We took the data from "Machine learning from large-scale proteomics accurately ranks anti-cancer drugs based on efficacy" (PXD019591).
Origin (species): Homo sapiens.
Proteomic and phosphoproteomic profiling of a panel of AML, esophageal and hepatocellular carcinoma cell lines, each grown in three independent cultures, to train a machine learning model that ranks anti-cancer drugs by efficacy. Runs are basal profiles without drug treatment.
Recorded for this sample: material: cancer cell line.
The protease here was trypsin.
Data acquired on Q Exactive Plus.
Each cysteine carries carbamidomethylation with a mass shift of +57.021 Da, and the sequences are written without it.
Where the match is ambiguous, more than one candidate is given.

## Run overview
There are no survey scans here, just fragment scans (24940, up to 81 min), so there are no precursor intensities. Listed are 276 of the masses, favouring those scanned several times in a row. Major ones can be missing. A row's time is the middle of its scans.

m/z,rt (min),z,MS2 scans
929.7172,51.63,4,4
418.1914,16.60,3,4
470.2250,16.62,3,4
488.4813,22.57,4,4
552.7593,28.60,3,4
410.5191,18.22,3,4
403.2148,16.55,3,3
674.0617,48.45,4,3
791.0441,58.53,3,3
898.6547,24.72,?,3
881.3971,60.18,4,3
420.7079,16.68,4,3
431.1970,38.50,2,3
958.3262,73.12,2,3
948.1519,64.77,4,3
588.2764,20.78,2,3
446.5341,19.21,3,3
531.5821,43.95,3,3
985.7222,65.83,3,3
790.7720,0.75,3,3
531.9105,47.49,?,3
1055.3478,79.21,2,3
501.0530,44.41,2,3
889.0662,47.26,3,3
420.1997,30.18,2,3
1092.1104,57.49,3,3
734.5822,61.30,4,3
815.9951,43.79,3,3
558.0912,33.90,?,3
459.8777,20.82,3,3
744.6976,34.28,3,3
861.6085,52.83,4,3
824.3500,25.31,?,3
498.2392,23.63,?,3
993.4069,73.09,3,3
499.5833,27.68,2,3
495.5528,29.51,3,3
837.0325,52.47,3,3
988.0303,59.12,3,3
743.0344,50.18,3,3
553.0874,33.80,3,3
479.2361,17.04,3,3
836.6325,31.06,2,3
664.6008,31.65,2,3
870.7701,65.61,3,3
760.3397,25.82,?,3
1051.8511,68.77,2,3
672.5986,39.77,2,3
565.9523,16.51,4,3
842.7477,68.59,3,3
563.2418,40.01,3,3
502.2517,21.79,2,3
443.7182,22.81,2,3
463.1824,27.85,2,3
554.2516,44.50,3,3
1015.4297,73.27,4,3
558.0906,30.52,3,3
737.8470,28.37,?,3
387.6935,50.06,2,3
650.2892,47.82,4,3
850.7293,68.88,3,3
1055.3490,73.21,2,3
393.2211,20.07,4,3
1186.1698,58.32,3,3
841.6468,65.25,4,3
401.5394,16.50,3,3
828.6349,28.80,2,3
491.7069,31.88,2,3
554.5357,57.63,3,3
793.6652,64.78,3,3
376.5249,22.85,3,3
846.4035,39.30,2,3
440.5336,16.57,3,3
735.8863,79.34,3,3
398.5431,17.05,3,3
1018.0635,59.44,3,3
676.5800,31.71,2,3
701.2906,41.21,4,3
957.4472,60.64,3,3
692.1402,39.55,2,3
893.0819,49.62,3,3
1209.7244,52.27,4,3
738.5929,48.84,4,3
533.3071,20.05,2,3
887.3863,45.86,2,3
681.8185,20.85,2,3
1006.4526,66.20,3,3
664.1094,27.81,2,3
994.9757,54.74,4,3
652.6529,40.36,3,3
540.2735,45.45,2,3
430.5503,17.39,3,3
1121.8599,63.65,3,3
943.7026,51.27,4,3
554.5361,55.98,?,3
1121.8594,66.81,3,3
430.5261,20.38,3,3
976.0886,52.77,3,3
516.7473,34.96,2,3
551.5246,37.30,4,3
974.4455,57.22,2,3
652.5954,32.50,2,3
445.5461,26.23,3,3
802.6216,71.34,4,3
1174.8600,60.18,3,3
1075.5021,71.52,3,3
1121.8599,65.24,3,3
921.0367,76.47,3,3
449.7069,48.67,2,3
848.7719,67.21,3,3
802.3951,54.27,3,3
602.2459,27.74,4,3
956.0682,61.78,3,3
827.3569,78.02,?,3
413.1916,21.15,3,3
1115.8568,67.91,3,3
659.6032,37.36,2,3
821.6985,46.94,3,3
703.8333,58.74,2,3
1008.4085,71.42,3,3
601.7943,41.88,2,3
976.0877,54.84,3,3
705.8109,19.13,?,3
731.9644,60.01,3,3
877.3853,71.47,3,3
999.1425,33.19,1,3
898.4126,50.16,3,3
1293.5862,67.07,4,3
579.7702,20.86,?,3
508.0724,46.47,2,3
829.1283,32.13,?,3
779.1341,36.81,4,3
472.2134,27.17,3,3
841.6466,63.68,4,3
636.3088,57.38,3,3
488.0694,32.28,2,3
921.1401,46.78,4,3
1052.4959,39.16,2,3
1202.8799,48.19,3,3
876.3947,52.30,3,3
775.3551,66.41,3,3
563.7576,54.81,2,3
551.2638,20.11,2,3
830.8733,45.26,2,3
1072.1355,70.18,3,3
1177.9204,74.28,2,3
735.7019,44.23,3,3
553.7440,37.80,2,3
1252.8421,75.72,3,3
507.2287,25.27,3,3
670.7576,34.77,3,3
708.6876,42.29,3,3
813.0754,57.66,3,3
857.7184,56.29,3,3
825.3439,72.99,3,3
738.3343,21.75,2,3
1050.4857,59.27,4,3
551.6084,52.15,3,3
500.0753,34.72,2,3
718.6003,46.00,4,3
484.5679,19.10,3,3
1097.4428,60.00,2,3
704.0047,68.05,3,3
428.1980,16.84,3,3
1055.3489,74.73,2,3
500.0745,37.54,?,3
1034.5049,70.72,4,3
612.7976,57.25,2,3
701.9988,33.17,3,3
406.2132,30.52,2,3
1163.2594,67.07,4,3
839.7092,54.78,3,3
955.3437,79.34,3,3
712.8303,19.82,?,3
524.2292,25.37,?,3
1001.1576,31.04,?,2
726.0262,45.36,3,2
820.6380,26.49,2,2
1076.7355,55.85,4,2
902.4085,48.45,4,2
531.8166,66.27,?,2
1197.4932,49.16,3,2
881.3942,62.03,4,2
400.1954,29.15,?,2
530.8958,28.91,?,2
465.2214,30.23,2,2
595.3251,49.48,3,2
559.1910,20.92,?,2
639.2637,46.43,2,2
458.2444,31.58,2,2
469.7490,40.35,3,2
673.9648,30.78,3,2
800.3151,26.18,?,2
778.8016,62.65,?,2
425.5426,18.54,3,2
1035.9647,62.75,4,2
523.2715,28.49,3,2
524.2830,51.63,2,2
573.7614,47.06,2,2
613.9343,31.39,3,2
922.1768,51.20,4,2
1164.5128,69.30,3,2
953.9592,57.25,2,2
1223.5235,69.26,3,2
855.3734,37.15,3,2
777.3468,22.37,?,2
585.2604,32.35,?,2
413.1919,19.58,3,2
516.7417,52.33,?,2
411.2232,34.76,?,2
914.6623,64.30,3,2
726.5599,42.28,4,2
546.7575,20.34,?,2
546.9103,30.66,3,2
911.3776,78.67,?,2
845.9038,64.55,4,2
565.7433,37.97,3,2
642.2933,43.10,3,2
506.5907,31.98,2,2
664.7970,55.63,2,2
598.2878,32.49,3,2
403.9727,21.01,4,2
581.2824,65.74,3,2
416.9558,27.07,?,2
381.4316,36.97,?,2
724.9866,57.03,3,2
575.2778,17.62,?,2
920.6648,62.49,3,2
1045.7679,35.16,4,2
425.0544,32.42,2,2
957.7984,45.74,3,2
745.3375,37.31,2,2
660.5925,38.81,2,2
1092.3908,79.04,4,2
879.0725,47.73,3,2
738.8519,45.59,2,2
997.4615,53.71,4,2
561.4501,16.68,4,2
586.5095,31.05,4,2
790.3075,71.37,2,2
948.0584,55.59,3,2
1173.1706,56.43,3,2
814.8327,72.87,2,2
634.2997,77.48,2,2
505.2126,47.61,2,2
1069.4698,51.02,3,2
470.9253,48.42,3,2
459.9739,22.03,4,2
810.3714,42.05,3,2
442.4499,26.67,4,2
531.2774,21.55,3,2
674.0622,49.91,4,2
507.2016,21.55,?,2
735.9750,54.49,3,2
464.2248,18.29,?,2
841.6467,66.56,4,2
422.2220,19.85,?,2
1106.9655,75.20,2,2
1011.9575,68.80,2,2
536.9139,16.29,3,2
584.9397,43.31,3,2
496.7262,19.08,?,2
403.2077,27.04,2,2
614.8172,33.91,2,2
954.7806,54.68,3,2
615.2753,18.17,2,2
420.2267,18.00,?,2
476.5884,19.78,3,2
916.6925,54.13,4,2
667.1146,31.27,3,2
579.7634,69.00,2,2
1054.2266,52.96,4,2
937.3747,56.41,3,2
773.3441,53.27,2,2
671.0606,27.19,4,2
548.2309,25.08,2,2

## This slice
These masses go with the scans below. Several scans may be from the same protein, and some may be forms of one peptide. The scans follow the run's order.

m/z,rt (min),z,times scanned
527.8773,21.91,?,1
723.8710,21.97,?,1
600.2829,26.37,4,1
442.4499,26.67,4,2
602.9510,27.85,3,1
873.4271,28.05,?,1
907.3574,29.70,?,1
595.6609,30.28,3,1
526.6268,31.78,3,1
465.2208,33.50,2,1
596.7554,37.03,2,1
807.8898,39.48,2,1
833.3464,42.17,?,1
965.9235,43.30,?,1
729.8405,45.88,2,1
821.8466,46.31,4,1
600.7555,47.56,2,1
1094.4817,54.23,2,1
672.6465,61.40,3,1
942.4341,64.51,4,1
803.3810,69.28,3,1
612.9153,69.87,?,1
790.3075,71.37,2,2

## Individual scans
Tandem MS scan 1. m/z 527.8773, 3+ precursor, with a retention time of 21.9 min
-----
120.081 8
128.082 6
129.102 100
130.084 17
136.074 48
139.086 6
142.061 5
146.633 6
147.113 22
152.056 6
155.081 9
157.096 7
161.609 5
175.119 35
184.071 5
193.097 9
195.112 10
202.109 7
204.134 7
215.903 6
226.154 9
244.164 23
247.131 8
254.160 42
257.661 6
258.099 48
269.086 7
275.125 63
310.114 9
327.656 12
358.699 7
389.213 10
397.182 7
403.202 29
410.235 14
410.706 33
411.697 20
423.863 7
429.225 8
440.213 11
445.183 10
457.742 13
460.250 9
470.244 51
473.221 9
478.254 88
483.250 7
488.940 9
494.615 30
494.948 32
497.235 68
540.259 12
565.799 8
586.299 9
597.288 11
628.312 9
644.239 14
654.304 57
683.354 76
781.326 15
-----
Proposed peptide: S(ph)SGGGYGGGPAGGHGGNR (confidence 50%) or SS(ph)GGGYGGGPAGGHGGNR (confidence 30%) or SSGGGY(ph)GGGPAGGHGGNR (confidence 10%)
Positional isomers that this scan does not fully resolve.
Labelled peaks for the first candidate:
m/z 136.074: Y immonium
m/z 175.119: y_1+
m/z 202.109: y_4++
m/z 327.656: y_7++
m/z 403.202: y_4+
m/z 411.697: y_9++
m/z 440.213: y_10++
m/z 497.235: y_12++
m/z 540.259: y_5+
m/z 597.288: y_6+
m/z 654.304: y_7+

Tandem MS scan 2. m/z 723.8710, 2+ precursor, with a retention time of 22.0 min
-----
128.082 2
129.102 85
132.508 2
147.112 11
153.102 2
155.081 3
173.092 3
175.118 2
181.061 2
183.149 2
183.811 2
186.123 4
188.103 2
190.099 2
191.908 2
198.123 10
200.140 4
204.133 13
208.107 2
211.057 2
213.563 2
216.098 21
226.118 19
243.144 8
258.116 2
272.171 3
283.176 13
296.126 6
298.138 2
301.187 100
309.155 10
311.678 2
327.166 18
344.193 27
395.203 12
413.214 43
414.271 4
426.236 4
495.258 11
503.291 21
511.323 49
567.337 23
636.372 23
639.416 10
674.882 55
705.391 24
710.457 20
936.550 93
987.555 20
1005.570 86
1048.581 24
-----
Proposed peptide: TNKS(ph)PEAKPLPGK (confidence 99%)
Labelled peaks:
m/z 129.102: y_1-H2O+
m/z 147.112: y_1+
m/z 155.081: internal PG
m/z 186.123: y_2-H2O+
m/z 188.103: a_2+
m/z 200.140: internal AK
m/z 204.133: y_2+
m/z 216.098: b_2+
m/z 243.144: internal NK
m/z 283.176: y_3-H2O+
m/z 298.138: internal PEA
m/z 301.187: y_3+
m/z 327.166: b_3-NH3+
m/z 344.193: b_3+
m/z 413.214: b_4-H3PO4+
m/z 414.271: y_4+
m/z 426.236: internal PEAK
m/z 503.291: y_10-H3PO4++
m/z 511.323: y_5+
m/z 567.337: y_11-H3PO4++
m/z 636.372: internal PEAKPL
m/z 639.416: y_6+
m/z 674.882: p-H3PO4++
m/z 710.457: y_7+
m/z 936.550: y_9+
m/z 1005.570: y_10-H3PO4+
m/z 1048.581: b_10-H3PO4+

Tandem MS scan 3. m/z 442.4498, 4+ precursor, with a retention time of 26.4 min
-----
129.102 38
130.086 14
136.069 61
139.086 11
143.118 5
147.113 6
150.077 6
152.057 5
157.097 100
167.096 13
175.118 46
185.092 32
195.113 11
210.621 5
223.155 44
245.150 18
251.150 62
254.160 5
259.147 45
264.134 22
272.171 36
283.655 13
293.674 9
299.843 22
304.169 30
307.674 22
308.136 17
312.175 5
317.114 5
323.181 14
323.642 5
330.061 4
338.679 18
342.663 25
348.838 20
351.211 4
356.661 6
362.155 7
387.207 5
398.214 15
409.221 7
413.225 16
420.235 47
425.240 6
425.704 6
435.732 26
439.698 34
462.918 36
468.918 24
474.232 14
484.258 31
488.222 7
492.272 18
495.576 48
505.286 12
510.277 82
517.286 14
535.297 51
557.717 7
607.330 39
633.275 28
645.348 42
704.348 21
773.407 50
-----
Proposed peptide: SPPPRS(ph)PPPS(ph)PPTHR (confidence 55%) or S(ph)PPPRSPPPS(ph)PPTHR (confidence 40%)
Positional isomers that this scan does not fully resolve.
Labelled peaks for the first candidate:
m/z 157.097: a_2+
m/z 175.118: y_1+
m/z 185.092: b_2+
m/z 195.113: internal PP
m/z 254.160: internal PR
m/z 259.147: b_5-H2O++
m/z 264.134: b_3-H2O+
m/z 304.169: y_5++
m/z 312.175: y_2+
m/z 338.679: y_6-H3PO4++
m/z 351.211: internal PPR
m/z 387.207: y_7-H3PO4++
m/z 413.225: y_3+
m/z 435.732: y_8-H3PO4++
m/z 439.698: b_8-H2O++
m/z 484.258: y_9-H3PO4++
m/z 488.222: b_9-H2O++
m/z 492.272: y_4-H2O+
m/z 510.277: y_4+
m/z 517.286: b_5-H2O+
m/z 535.297: b_5+
m/z 607.330: y_5+
m/z 773.407: y_7-H3PO4+

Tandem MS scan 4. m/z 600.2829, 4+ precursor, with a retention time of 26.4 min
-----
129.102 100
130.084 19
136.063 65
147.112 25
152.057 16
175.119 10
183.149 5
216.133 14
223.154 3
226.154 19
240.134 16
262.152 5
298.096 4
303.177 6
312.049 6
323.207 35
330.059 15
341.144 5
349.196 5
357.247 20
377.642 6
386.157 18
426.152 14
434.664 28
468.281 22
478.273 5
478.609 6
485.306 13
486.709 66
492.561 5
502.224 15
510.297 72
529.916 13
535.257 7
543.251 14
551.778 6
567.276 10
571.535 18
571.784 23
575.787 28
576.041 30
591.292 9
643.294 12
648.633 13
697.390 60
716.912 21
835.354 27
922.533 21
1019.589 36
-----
Proposed peptide: KEEDCHS(ph)PTSKPPKPDQPLK (confidence 90%)
Labelled peaks:
m/z 129.102: y_1-H2O+
m/z 130.084: y_1-NH3+
m/z 147.112: y_1+
m/z 216.133: internal SK
m/z 226.154: internal KP
m/z 240.134: b_2-H2O+
m/z 298.096: internal CH
m/z 323.207: internal KPP
m/z 341.144: internal PDQ
m/z 349.196: y_6++
m/z 357.247: y_3+
m/z 434.664: b_7-H3PO4++
m/z 468.281: y_4-NH3+
m/z 478.273: y_13+++
m/z 478.609: y_13+++ 13C
m/z 485.306: y_4+
m/z 510.297: y_9++
m/z 575.787: p-H3PO4++++
m/z 576.041: p-H3PO4++++ 13C
m/z 697.390: y_6+
m/z 716.912: y_13++
m/z 922.533: y_8+
m/z 1019.589: y_9+

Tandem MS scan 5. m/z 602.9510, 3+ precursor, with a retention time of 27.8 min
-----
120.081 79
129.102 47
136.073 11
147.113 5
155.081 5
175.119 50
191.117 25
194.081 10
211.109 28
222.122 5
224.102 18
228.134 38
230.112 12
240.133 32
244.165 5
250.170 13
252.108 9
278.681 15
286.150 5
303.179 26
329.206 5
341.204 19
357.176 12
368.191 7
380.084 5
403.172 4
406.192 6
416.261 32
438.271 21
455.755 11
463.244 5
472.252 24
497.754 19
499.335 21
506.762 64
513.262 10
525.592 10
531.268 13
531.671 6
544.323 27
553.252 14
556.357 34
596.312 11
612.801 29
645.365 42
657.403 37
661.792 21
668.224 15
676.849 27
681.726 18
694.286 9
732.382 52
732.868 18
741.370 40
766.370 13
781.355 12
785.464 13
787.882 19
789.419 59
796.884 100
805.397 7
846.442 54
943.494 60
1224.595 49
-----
Proposed peptide: VQEKPDS(ph)PGGSTQIQR (confidence 99%)
Labelled peaks:
m/z 155.081: internal PG
m/z 175.119: y_1+
m/z 211.109: b_2-NH3+
m/z 228.134: b_2+
m/z 230.112: internal TQ
m/z 286.150: y_2-NH3+
m/z 303.179: y_2+
m/z 357.176: b_3+
m/z 380.084: internal PDS(ph)
m/z 416.261: y_3+
m/z 463.244: y_9-H2O++
m/z 472.252: y_9++
m/z 506.762: y_10-H3PO4++
m/z 544.323: y_4+
m/z 612.801: y_12-H3PO4++
m/z 645.365: y_5+
m/z 661.792: y_12++
m/z 676.849: y_13-H3PO4++
m/z 741.370: y_14-H3PO4++
m/z 766.370: b_7-H3PO4+
m/z 781.355: y_14-H2O++
m/z 789.419: y_7+
m/z 805.397: y_15-H3PO4++
m/z 846.442: y_8+
m/z 943.494: y_9+
m/z 1224.595: y_12-H3PO4+

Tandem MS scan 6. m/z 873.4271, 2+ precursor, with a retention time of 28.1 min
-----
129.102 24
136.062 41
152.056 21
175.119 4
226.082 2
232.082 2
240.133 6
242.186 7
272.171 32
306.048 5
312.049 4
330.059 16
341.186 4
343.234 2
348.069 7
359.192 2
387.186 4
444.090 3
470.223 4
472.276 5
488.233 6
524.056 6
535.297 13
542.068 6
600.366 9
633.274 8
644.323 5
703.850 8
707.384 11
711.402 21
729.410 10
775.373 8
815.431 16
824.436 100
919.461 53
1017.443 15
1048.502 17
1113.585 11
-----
Proposed peptide: LKTEKEPDATPPS(ph)PR (confidence 99%)
Labelled peaks:
m/z 175.119: y_1+
m/z 242.186: b_2+
m/z 272.171: y_2+
m/z 343.234: b_3+
m/z 359.192: internal KTE
m/z 387.186: internal EKE
m/z 470.223: internal KEPD
m/z 472.276: b_4+
m/z 488.233: internal TEKE
m/z 535.297: y_5-H3PO4+
m/z 600.366: b_5+
m/z 633.274: y_5+
m/z 703.850: y_13-H3PO4++
m/z 707.384: y_7-H3PO4+
m/z 711.402: b_6-H2O+
m/z 729.410: b_6+
m/z 824.436: p-H3PO4++
m/z 919.461: y_9-H3PO4+
m/z 1017.443: y_9+
m/z 1048.502: y_10-H3PO4+
m/z 1113.585: b_10+

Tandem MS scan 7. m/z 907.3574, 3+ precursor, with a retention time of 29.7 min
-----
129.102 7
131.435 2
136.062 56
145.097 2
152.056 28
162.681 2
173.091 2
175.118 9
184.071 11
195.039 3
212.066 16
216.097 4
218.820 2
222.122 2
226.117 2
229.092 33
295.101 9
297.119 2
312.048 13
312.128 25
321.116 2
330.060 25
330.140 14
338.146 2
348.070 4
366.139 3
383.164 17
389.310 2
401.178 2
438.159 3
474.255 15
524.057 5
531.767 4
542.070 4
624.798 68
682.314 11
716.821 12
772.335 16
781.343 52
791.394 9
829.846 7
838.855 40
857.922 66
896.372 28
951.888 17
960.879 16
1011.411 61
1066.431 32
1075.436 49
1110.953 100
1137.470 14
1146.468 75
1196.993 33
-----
Proposed peptide: NNTAAETEDDES(ph)DGEDRGGGTSGSLR (confidence 99%)
Labelled peaks:
m/z 145.097: internal TA-CO
m/z 173.091: internal TA
m/z 175.118: y_1+
m/z 212.066: b_2-NH3+
m/z 216.097: internal NT
m/z 229.092: b_2+
m/z 312.128: b_3-H2O+
m/z 330.140: b_3+
m/z 383.164: b_4-H2O+
m/z 401.178: b_4+
m/z 474.255: y_10++
m/z 531.767: y_11++
m/z 624.798: y_13++
m/z 682.314: y_14++
m/z 716.821: y_15-H3PO4++
m/z 781.343: y_16-H3PO4++
m/z 791.394: y_9+
m/z 838.855: y_17-H3PO4++
m/z 896.372: y_18-H3PO4++
m/z 1011.411: y_20-H3PO4++

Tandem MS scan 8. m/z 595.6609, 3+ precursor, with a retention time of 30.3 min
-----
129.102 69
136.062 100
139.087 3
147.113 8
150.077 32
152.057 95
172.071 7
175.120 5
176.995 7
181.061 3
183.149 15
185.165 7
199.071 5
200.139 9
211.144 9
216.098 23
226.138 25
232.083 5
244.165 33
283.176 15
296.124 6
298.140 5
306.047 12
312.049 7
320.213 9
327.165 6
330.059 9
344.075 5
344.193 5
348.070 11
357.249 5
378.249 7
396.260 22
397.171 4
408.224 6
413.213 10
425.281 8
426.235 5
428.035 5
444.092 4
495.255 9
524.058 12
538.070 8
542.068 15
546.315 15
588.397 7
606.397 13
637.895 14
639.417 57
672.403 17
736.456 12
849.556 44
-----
Against scan 2, this peptide measures about 338.23 Da heavier. The peaks in common include that scan's b_2+, b_3+ and y_1+. Moved by the same mass: scan 2's y_3+ to 639.417 (y_6+ here), y_5+ to 849.556 (y_8+ here).
Proposed peptide: TNKS(ph)PEAKPLPGKLPK (confidence 99%)
Labelled peaks:
m/z 129.102: y_1-H2O+
m/z 147.113: y_1+
m/z 199.071: b_2-NH3+
m/z 216.098: b_2+
m/z 244.165: y_2+
m/z 283.176: internal PGK
m/z 298.140: internal PEA
m/z 320.213: y_6++
m/z 327.165: b_3-NH3+
m/z 344.193: b_3+
m/z 357.249: y_3+
m/z 396.260: internal LPGK
m/z 413.213: b_4-H3PO4+
m/z 425.281: y_8++
m/z 426.235: internal PEAK
m/z 606.397: internal PLPGKL
m/z 637.895: y_12++
m/z 639.417: y_6+
m/z 672.403: y_13-H3PO4++
m/z 736.456: y_14-H3PO4++
m/z 849.556: y_8+

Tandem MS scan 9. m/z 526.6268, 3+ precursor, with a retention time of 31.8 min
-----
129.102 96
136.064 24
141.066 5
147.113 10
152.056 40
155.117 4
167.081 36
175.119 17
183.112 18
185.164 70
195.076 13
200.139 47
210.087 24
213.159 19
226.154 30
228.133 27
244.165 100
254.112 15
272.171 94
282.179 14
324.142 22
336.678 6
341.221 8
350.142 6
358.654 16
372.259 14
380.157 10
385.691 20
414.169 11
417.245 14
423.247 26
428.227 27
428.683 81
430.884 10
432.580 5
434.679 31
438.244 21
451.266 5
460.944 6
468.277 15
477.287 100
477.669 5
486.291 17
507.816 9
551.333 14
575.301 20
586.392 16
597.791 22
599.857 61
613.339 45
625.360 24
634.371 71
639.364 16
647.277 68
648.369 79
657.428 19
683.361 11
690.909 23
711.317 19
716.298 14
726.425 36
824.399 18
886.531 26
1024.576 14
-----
Proposed peptide: VLS(ph)PSKTQATLKPK (confidence 99%)
Labelled peaks:
m/z 129.102: y_1-H2O+
m/z 147.113: y_1+
m/z 185.164: a_2+
m/z 213.159: b_2+
m/z 226.154: y_2-H2O+
m/z 244.165: y_2+
m/z 282.179: b_3-H3PO4+
m/z 372.259: y_3+
m/z 380.157: b_3+
m/z 507.816: y_9++
m/z 551.333: y_10++
m/z 586.392: y_5+
m/z 599.857: y_11++
m/z 634.371: y_12-H3PO4++
m/z 657.428: y_6+
m/z 683.361: y_12++
m/z 690.909: y_13-H3PO4++
m/z 886.531: y_8+

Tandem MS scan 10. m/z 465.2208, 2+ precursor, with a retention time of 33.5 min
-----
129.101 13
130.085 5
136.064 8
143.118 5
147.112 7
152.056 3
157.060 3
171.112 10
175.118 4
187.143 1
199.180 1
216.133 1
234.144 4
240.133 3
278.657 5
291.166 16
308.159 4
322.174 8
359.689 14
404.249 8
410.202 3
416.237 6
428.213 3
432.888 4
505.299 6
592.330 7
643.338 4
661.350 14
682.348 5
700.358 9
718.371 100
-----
Proposed peptide: LGS(ph)STLGSK (confidence 98%)
Labelled peaks:
m/z 129.101: y_1-H2O+
m/z 130.085: y_1-NH3+
m/z 143.118: a_2+
m/z 147.112: y_1+
m/z 171.112: b_2+
m/z 216.133: y_2-H2O+
m/z 234.144: y_2+
m/z 240.133: b_3-H3PO4+
m/z 291.166: y_3+
m/z 359.689: y_8-H3PO4++
m/z 404.249: y_4+
m/z 428.213: b_5-H3PO4+
m/z 505.299: y_5+
m/z 592.330: y_6+
m/z 661.350: y_7-H3PO4+
m/z 718.371: y_8-H3PO4+

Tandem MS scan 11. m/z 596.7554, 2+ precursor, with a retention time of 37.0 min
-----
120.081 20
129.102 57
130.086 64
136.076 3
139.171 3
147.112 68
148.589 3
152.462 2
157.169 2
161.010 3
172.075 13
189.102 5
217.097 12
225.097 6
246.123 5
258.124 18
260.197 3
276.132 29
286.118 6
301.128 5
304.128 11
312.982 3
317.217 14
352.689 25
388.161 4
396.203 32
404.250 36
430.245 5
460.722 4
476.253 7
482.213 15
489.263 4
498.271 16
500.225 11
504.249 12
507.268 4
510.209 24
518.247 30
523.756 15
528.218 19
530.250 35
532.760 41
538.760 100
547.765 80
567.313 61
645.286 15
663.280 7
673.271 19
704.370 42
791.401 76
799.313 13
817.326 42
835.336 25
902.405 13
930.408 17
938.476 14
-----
Proposed peptide: SS(ph)FSHYSGLK (confidence 85%) or S(ph)SFSHYSGLK (confidence 15%)
Positional isomers that this scan does not fully resolve.
Labelled peaks for the first candidate:
m/z 120.081: F immonium
m/z 129.102: y_1-H2O+
m/z 130.086: y_1-NH3+
m/z 136.076: Y immonium
m/z 147.112: y_1+
m/z 225.097: internal SH
m/z 260.197: y_2+
m/z 301.128: internal HY
m/z 304.128: b_3-H3PO4+
m/z 317.217: y_3+
m/z 352.689: y_6++
m/z 388.161: internal SHY
m/z 396.203: y_7++
m/z 404.250: y_4+
m/z 504.249: y_9-H3PO4++
m/z 528.218: b_5-H3PO4+
m/z 547.765: p-H3PO4++
m/z 567.313: y_5+
m/z 704.370: y_6+
m/z 791.401: y_7+
m/z 835.336: b_8-H3PO4+
m/z 938.476: y_8+

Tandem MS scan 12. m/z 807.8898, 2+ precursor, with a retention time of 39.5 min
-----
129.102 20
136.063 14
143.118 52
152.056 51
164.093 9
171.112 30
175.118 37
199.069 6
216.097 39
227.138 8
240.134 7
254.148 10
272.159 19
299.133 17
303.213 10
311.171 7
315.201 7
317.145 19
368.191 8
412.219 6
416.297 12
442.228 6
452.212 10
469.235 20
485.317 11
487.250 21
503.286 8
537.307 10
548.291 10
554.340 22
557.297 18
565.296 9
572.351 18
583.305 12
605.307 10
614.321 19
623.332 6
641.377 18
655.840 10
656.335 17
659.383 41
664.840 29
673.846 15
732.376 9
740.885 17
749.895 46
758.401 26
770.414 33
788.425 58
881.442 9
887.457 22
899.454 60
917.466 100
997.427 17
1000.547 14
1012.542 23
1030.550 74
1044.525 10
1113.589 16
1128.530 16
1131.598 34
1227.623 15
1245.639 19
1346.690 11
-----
Proposed peptide: GITNTLEESSS(ph)LKR (confidence 70%) or GITNTLEESS(ph)SLKR (confidence 25%)
Positional isomers that this scan does not fully resolve.
Labelled peaks for the first candidate:
m/z 143.118: a_2+
m/z 171.112: b_2+
m/z 175.118: y_1+
m/z 216.097: internal TN
m/z 254.148: b_3-H2O+
m/z 272.159: b_3+
m/z 299.133: internal TNT-H2O
m/z 303.213: y_2+
m/z 317.145: internal TNT
m/z 368.191: b_4-H2O+
m/z 416.297: y_3+
m/z 469.235: b_5-H2O+
m/z 485.317: y_4-H3PO4+
m/z 487.250: b_5+
m/z 572.351: y_5-H3PO4+
m/z 623.332: y_11-H3PO4++
m/z 659.383: y_6-H3PO4+
m/z 673.846: y_12-H3PO4++
m/z 788.425: y_7-H3PO4+
m/z 917.466: y_8-H3PO4+
m/z 997.427: y_8-H2O+
m/z 1030.550: y_9-H3PO4+
m/z 1128.530: y_9+
m/z 1131.598: y_10-H3PO4+
m/z 1245.639: y_11-H3PO4+
m/z 1346.690: y_12-H3PO4+

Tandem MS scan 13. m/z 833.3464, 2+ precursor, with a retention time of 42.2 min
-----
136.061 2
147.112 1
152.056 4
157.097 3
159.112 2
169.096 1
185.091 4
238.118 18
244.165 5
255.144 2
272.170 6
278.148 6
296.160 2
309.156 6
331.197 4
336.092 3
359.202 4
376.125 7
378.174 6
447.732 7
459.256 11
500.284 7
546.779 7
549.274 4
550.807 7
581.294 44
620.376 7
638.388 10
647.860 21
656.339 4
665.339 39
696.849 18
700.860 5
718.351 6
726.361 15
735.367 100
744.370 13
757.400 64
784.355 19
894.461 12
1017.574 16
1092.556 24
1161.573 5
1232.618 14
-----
Proposed peptide: S(ph)APAS(ph)PTHPGLMSPR (confidence 99%)
Labelled peaks:
m/z 157.097: internal SP-CO
m/z 169.096: internal AP
m/z 185.091: internal SP
m/z 238.118: b_3-H3PO4+
m/z 255.144: y_2-NH3+
m/z 272.170: y_2+
m/z 309.156: b_4-H3PO4+
m/z 336.092: b_3+
m/z 359.202: y_3+
m/z 447.732: y_8++
m/z 546.779: y_10++
m/z 581.294: y_11-H3PO4++
m/z 665.339: y_13-H3PO4++
m/z 700.860: y_14-H3PO4++
m/z 757.400: y_7+
m/z 784.355: p-H3PO4++
m/z 894.461: y_8+
m/z 1092.556: y_10+
m/z 1161.573: y_11-H3PO4+
m/z 1232.618: y_12-H3PO4+

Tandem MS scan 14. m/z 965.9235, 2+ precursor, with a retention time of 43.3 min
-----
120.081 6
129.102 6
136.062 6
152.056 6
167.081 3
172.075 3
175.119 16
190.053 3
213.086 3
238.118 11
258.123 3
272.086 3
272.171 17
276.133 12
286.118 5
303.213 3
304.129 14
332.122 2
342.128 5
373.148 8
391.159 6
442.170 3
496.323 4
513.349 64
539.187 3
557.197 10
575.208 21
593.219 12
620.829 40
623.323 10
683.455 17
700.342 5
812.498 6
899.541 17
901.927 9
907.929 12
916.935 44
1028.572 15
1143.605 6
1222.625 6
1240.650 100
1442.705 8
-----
Proposed peptide: SSFS(ph)SDPDESEGIPLKR (confidence 45%) or SS(ph)FSSDPDESEGIPLKR (confidence 25%) or S(ph)SFSSDPDESEGIPLKR (confidence 25%)
Positional isomers that this scan does not fully resolve.
Labelled peaks for the first candidate:
m/z 120.081: F immonium
m/z 175.119: y_1+
m/z 213.086: internal DP
m/z 303.213: y_2+
m/z 304.129: b_3-H2O+
m/z 342.128: internal PDE
m/z 391.159: b_4-H3PO4+
m/z 496.323: y_4-NH3+
m/z 513.349: y_4+
m/z 593.219: b_6-H3PO4+
m/z 620.829: y_11++
m/z 683.455: y_6+
m/z 812.498: y_7+
m/z 916.935: p-H3PO4++
m/z 1028.572: y_9+
m/z 1143.605: y_10+
m/z 1240.650: y_11+
m/z 1442.705: y_13+

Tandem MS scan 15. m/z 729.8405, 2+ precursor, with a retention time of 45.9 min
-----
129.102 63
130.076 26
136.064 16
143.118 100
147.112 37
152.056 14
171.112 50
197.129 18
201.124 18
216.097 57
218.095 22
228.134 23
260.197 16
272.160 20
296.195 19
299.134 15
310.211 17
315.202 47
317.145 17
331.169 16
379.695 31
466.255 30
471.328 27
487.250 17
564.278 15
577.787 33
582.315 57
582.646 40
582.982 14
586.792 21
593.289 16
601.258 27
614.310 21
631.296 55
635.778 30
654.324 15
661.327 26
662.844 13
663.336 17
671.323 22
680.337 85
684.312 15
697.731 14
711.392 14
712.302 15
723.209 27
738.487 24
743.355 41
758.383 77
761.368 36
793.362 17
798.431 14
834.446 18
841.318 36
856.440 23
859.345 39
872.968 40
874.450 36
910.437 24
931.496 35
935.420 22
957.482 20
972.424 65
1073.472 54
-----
Proposed peptide: GITNTLEES(ph)SSLK (confidence 45%) or GITNTLEESSS(ph)LK (confidence 35%) or GITNTLEESS(ph)SLK (confidence 20%)
Positional isomers that this scan does not fully resolve.
Labelled peaks for the first candidate:
m/z 129.102: y_1-H2O+
m/z 143.118: a_2+
m/z 147.112: y_1+
m/z 171.112: b_2+
m/z 260.197: y_2+
m/z 272.160: b_3+
m/z 299.134: internal TNT-H2O
m/z 317.145: internal TNT
m/z 487.250: b_5+
m/z 601.258: y_5+
m/z 635.778: y_11-H2O++
m/z 761.368: y_7-H3PO4+
m/z 859.345: y_7+
m/z 874.450: y_8-H3PO4+
m/z 972.424: y_8+
m/z 1073.472: y_9+

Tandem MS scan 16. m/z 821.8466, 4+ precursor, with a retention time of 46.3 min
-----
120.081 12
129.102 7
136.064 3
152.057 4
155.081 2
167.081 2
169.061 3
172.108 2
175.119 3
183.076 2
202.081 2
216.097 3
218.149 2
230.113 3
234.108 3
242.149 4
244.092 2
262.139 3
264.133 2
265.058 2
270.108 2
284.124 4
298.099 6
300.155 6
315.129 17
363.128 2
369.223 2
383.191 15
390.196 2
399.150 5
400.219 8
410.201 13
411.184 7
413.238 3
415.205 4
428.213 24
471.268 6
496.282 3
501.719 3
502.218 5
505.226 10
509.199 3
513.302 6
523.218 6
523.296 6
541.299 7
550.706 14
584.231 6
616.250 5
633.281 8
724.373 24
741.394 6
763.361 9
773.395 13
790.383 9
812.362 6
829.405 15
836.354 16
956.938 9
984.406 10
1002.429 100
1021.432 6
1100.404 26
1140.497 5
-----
Proposed peptide: EGETQGVAFEHESPADFQNSQS(ph)PVQDQDK (confidence 25%) or EGETQGVAFEHES(ph)PADFQNSQSPVQDQDK (confidence 25%) or EGETQGVAFEHESPADFQNS(ph)QSPVQDQDK (confidence 5%)
Positional isomers that this scan does not fully resolve.
Labelled peaks for the first candidate:
m/z 120.081: F immonium
m/z 129.102: y_1-H2O+
m/z 169.061: b_2-H2O+
m/z 262.139: y_2+
m/z 298.099: b_3-H2O+
m/z 390.196: y_3+
m/z 399.150: b_4-H2O+
m/z 415.205: y_7++
m/z 505.226: y_4+
m/z 584.231: b_6-H2O+
m/z 616.250: y_5-NH3+
m/z 633.281: y_5+
m/z 829.405: y_7+

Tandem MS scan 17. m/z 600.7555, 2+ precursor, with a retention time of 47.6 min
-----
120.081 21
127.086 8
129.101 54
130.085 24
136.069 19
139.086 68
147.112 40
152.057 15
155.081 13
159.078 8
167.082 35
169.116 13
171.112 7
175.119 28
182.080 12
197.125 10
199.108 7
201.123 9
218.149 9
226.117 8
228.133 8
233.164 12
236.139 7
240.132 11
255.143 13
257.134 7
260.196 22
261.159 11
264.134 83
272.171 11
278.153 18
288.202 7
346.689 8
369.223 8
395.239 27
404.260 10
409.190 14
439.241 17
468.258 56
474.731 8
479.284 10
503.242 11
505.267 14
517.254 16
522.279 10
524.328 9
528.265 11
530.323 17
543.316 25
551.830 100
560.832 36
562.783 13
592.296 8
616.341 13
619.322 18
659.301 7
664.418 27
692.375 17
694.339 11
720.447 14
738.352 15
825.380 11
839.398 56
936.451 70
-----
Proposed peptide: S(ph)PPTSELMMK (confidence 99%)
Labelled peaks:
m/z 129.101: y_1-H2O+
m/z 130.085: y_1-NH3+
m/z 147.112: y_1+
m/z 167.082: b_2-H3PO4+
m/z 264.134: b_3-H3PO4+
m/z 278.153: y_2+
m/z 409.190: y_3+
m/z 517.254: y_9++
m/z 522.279: y_4+
m/z 528.265: internal PTSEL
m/z 694.339: b_7-H3PO4+
m/z 738.352: y_6+
m/z 825.380: b_8-H3PO4+
m/z 839.398: y_7+
m/z 936.451: y_8+

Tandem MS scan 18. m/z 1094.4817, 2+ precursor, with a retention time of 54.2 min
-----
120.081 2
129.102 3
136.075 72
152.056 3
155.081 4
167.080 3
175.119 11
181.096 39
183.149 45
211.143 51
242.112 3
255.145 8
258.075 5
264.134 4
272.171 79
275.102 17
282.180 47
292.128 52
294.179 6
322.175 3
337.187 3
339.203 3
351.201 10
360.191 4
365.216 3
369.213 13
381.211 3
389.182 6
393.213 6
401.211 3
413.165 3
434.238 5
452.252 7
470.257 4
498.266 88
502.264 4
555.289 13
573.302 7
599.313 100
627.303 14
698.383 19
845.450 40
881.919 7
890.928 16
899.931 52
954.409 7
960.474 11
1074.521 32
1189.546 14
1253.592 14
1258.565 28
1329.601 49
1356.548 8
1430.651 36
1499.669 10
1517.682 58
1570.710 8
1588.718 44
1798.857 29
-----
Proposed peptide: YQPLASTAS(ph)DNDFVTPEPR (confidence 99%)
Labelled peaks:
m/z 120.081: F immonium
m/z 136.075: Y immonium
m/z 175.119: y_1+
m/z 183.149: internal PL-CO
m/z 211.143: internal PL
m/z 255.145: y_2-NH3+
m/z 264.134: a_2+
m/z 272.171: y_2+
m/z 275.102: b_2-NH3+
m/z 282.180: internal PLA
m/z 292.128: b_2+
m/z 339.203: internal QPL
m/z 369.213: internal PLAS
m/z 389.182: b_3+
m/z 401.211: y_3+
m/z 470.257: internal PLAST
m/z 498.266: y_4+
m/z 502.264: b_4+
m/z 555.289: b_5-H2O+
m/z 573.302: b_5+
m/z 599.313: y_5+
m/z 698.383: y_6+
m/z 845.450: y_7+
m/z 899.931: y_17-H3PO4++
m/z 960.474: y_8+
m/z 1074.521: y_9+
m/z 1189.546: y_10+
m/z 1258.565: y_11-H3PO4+
m/z 1329.601: y_12-H3PO4+
m/z 1356.548: y_11+
m/z 1430.651: y_13-H3PO4+
m/z 1517.682: y_14-H3PO4+
m/z 1588.718: y_15-H3PO4+
m/z 1798.857: y_17-H3PO4+

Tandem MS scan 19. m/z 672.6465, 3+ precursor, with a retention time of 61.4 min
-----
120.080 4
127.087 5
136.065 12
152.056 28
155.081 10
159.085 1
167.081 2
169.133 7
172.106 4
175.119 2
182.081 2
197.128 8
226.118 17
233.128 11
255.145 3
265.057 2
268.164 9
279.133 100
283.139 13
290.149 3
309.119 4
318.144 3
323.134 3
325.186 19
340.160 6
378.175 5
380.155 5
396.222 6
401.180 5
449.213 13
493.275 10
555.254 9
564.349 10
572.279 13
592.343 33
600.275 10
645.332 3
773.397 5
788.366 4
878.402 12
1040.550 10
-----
Proposed peptide: unassigned

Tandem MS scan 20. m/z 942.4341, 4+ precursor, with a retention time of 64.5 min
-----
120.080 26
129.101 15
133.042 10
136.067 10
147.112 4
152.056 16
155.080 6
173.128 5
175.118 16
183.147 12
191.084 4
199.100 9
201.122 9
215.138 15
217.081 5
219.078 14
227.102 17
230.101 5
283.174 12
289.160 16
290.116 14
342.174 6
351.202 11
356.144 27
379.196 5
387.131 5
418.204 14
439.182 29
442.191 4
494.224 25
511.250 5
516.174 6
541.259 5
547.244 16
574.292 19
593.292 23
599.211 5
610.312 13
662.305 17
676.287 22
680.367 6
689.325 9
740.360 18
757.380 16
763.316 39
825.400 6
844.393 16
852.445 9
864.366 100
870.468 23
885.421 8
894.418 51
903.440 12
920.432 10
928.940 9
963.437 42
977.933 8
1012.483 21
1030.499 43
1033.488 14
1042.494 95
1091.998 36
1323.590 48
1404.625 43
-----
Proposed peptide: QGPIDVFLCPEETVGGIS(ph)PGKTPSQEVTSEEENR (confidence 95%)
Labelled peaks:
m/z 120.080: F immonium
m/z 133.042: C(cam) immonium
m/z 155.080: internal GP
m/z 173.128: internal TV-CO
m/z 175.118: y_1+
m/z 201.122: internal TV
m/z 217.081: internal SE
m/z 227.102: internal PE
m/z 283.174: internal PGK
m/z 289.160: y_2+
m/z 356.144: internal PEE
m/z 379.196: b_4-NH3+
m/z 387.131: internal CPE
m/z 418.204: y_3+
m/z 442.191: internal PSQE
m/z 494.224: b_5-NH3+
m/z 511.250: b_5+
m/z 516.174: internal CPEE
m/z 541.259: internal PSQEV
m/z 547.244: y_4+
m/z 593.292: b_6-NH3+
m/z 610.312: b_6+
m/z 676.287: y_5+
m/z 740.360: b_7-NH3+
m/z 757.380: b_7+
m/z 763.316: y_6+
m/z 864.366: y_7+
m/z 870.468: b_8+
m/z 885.421: y_16-H2O++
m/z 894.418: y_16++
m/z 928.940: y_17-H3PO4++
m/z 963.437: y_8+
m/z 1012.483: b_9-H2O+
m/z 1030.499: b_9+
m/z 1042.494: y_20-H3PO4++
m/z 1404.625: y_12+

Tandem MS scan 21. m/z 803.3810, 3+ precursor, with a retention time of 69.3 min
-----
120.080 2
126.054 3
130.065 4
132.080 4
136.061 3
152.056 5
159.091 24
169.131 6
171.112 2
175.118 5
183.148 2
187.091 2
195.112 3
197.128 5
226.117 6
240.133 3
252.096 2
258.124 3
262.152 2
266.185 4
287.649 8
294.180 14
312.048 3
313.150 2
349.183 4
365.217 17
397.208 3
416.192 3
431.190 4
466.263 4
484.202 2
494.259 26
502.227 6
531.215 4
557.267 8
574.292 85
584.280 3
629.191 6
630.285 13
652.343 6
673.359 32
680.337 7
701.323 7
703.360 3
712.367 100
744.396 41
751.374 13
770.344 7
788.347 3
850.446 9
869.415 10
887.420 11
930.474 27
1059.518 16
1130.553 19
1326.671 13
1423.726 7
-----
Proposed peptide: AQS(ph)FDVASVPPVAEWAVPQSSR (confidence 99%)
Labelled peaks:
m/z 120.080: F immonium
m/z 159.091: W immonium
m/z 169.131: internal VP-CO
m/z 171.112: internal VA
m/z 175.118: y_1+
m/z 195.112: internal PP
m/z 197.128: internal VP
m/z 226.117: internal PQ
m/z 258.124: internal WA
m/z 262.152: y_2+
m/z 287.649: y_5++
m/z 294.180: internal VPP
m/z 313.150: internal PQS
m/z 349.183: y_3+
m/z 365.217: internal PPVA
m/z 397.208: internal PVAE
m/z 416.192: b_4-H3PO4+
m/z 494.259: internal PPVAE
m/z 531.215: b_5-H3PO4+
m/z 557.267: y_5-NH3+
m/z 574.292: y_5+
m/z 629.191: b_5+
m/z 630.285: b_6-H3PO4+
m/z 673.359: y_6+
m/z 680.337: internal PPVAEW
m/z 701.323: b_7-H3PO4+
m/z 703.360: y_13-H2O++
m/z 712.367: y_13++
m/z 744.396: y_7+
m/z 788.347: b_8-H3PO4+
m/z 887.420: b_9-H3PO4+
m/z 930.474: y_8+
m/z 1059.518: y_9+
m/z 1130.553: y_10+
m/z 1326.671: y_12+
m/z 1423.726: y_13+

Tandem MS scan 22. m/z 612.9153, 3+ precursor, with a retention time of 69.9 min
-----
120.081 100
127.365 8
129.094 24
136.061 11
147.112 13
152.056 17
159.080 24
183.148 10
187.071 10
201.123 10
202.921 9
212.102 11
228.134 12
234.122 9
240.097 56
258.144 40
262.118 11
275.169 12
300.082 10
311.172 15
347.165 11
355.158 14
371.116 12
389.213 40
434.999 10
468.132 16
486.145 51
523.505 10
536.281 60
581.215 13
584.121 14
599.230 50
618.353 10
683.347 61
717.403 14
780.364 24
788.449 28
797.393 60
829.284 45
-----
Proposed peptide: DAS(ph)DDLDDLNFFNQK (confidence 99%)
Labelled peaks:
m/z 120.081: F immonium
m/z 147.112: y_1+
m/z 187.071: b_2+
m/z 228.134: internal LN
m/z 234.122: internal NF-CO
m/z 258.144: y_2-NH3+
m/z 262.118: internal NF
m/z 275.169: y_2+
m/z 371.116: b_4-H3PO4+
m/z 389.213: y_3+
m/z 486.145: b_5-H3PO4+
m/z 536.281: y_4+
m/z 584.121: b_5+
m/z 599.230: b_6-H3PO4+
m/z 683.347: y_5+
m/z 780.364: y_6-NH3+
m/z 797.393: y_6+
m/z 829.284: b_8-H3PO4+

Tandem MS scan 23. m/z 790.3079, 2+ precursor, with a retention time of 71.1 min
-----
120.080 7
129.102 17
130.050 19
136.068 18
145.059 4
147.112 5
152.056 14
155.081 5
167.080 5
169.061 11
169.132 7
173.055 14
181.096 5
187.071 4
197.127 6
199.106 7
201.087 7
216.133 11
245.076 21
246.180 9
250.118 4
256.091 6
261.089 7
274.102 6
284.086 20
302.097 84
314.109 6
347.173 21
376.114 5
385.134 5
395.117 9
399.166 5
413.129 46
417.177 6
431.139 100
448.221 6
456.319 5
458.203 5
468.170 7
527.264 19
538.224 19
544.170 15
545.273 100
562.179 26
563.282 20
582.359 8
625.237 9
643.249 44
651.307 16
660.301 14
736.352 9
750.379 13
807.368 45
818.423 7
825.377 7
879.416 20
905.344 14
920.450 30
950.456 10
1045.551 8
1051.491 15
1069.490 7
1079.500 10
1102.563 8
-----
Proposed peptide: (ac)-SGDEMIFDPTMS(ph)K (confidence 99%)
Labelled peaks:
m/z 120.080: F immonium
m/z 129.102: y_1-H2O+
m/z 130.050: b_1+
m/z 145.059: internal GD-CO
m/z 147.112: y_1+
m/z 169.061: b_2-H2O+
m/z 173.055: internal GD
m/z 181.096: internal PT-H2O
m/z 187.071: b_2+
m/z 199.106: internal PT
m/z 216.133: y_2-H3PO4+
m/z 245.076: internal DE
m/z 261.089: internal EM
m/z 274.102: a_3+
m/z 284.086: b_3-H2O+
m/z 302.097: b_3+
m/z 314.109: y_2+
m/z 347.173: y_3-H3PO4+
m/z 376.114: internal DEM
m/z 413.129: b_4-H2O+
m/z 431.139: b_4+
m/z 448.221: y_4-H3PO4+
m/z 544.170: b_5-H2O+
m/z 545.273: y_5-H3PO4+
m/z 562.179: b_5+
m/z 625.237: y_5-H2O+
m/z 643.249: y_5+
m/z 660.301: y_6-H3PO4+
m/z 807.368: y_7-H3PO4+
m/z 905.344: y_7+
m/z 920.450: y_8-H3PO4+
m/z 1051.491: y_9-H3PO4+

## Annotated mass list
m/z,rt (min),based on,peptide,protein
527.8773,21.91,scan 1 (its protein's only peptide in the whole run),S(ph)SGGGYGGGPAGGHGGNR (site uncertain),DHX36 (rests on one peptide)
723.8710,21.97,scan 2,TNKS(ph)PEAKPLPGK,NOP2
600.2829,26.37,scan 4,KEEDCHS(ph)PTSKPPKPDQPLK,EIF4B
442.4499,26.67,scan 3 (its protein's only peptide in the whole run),SPPPRS(ph)PPPS(ph)PPTHR (site uncertain),POM121 (rests on one peptide)
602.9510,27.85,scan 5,VQEKPDS(ph)PGGSTQIQR,MYO9B
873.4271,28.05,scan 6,LKTEKEPDATPPS(ph)PR,ERCC5
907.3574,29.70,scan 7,NNTAAETEDDES(ph)DGEDRGGGTSGSLR,NIPBL
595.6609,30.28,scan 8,TNKS(ph)PEAKPLPGKLPK,NOP2
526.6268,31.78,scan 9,VLS(ph)PSKTQATLKPK,NOP2
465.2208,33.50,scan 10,LGS(ph)STLGSK,CLASP1
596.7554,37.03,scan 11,SS(ph)FSHYSGLK (site uncertain),SERBP1
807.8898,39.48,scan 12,GITNTLEESSS(ph)LKR (site uncertain),ERCC5
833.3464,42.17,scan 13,S(ph)APAS(ph)PTHPGLMSPR,FOXK1
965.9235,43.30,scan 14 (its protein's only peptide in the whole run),SSFS(ph)SDPDESEGIPLKR (site uncertain),MKI67 (rests on one peptide)
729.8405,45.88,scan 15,GITNTLEES(ph)SSLK (site uncertain),ERCC5
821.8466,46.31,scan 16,EGETQGVAFEHESPADFQNSQS(ph)PVQDQDK (only a guess),"RBM6, if the peptide is right"
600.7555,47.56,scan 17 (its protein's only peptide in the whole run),S(ph)PPTSELMMK,CPAP (rests on one peptide)
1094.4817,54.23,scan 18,YQPLASTAS(ph)DNDFVTPEPR,NCAPD2
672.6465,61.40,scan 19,unknown,-
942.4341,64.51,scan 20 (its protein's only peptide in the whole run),QGPIDVFLCPEETVGGIS(ph)PGKTPSQEVTSEEENR,E2F1 (rests on one peptide)
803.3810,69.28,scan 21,AQS(ph)FDVASVPPVAEWAVPQSSR,ITSN1
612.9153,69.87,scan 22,DAS(ph)DDLDDLNFFNQK,EIF2S2
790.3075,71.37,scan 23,(ac)-SGDEMIFDPTMS(ph)K,EIF2S2

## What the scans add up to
- Scans 2, 8 and 9: 3 peptides of 28S rRNA (cytosine(4447)-C(5))-methyltransferase (NOP2, P46087). These scans cover residues 64-79 and 730-743 of its 812 residues.
- Scans 6, 12 and 15: 3 peptides of DNA excision repair protein ERCC-5 (ERCC5, P28715). These scans cover residues 329-343 and 1059-1072 of its 1186 residues.
- Scans 22 and 23: 2 peptides of Eukaryotic translation initiation factor 2 subunit 2 (EIF2S2, P20042). These scans cover residues 2-14 and 65-79 of its 333 residues.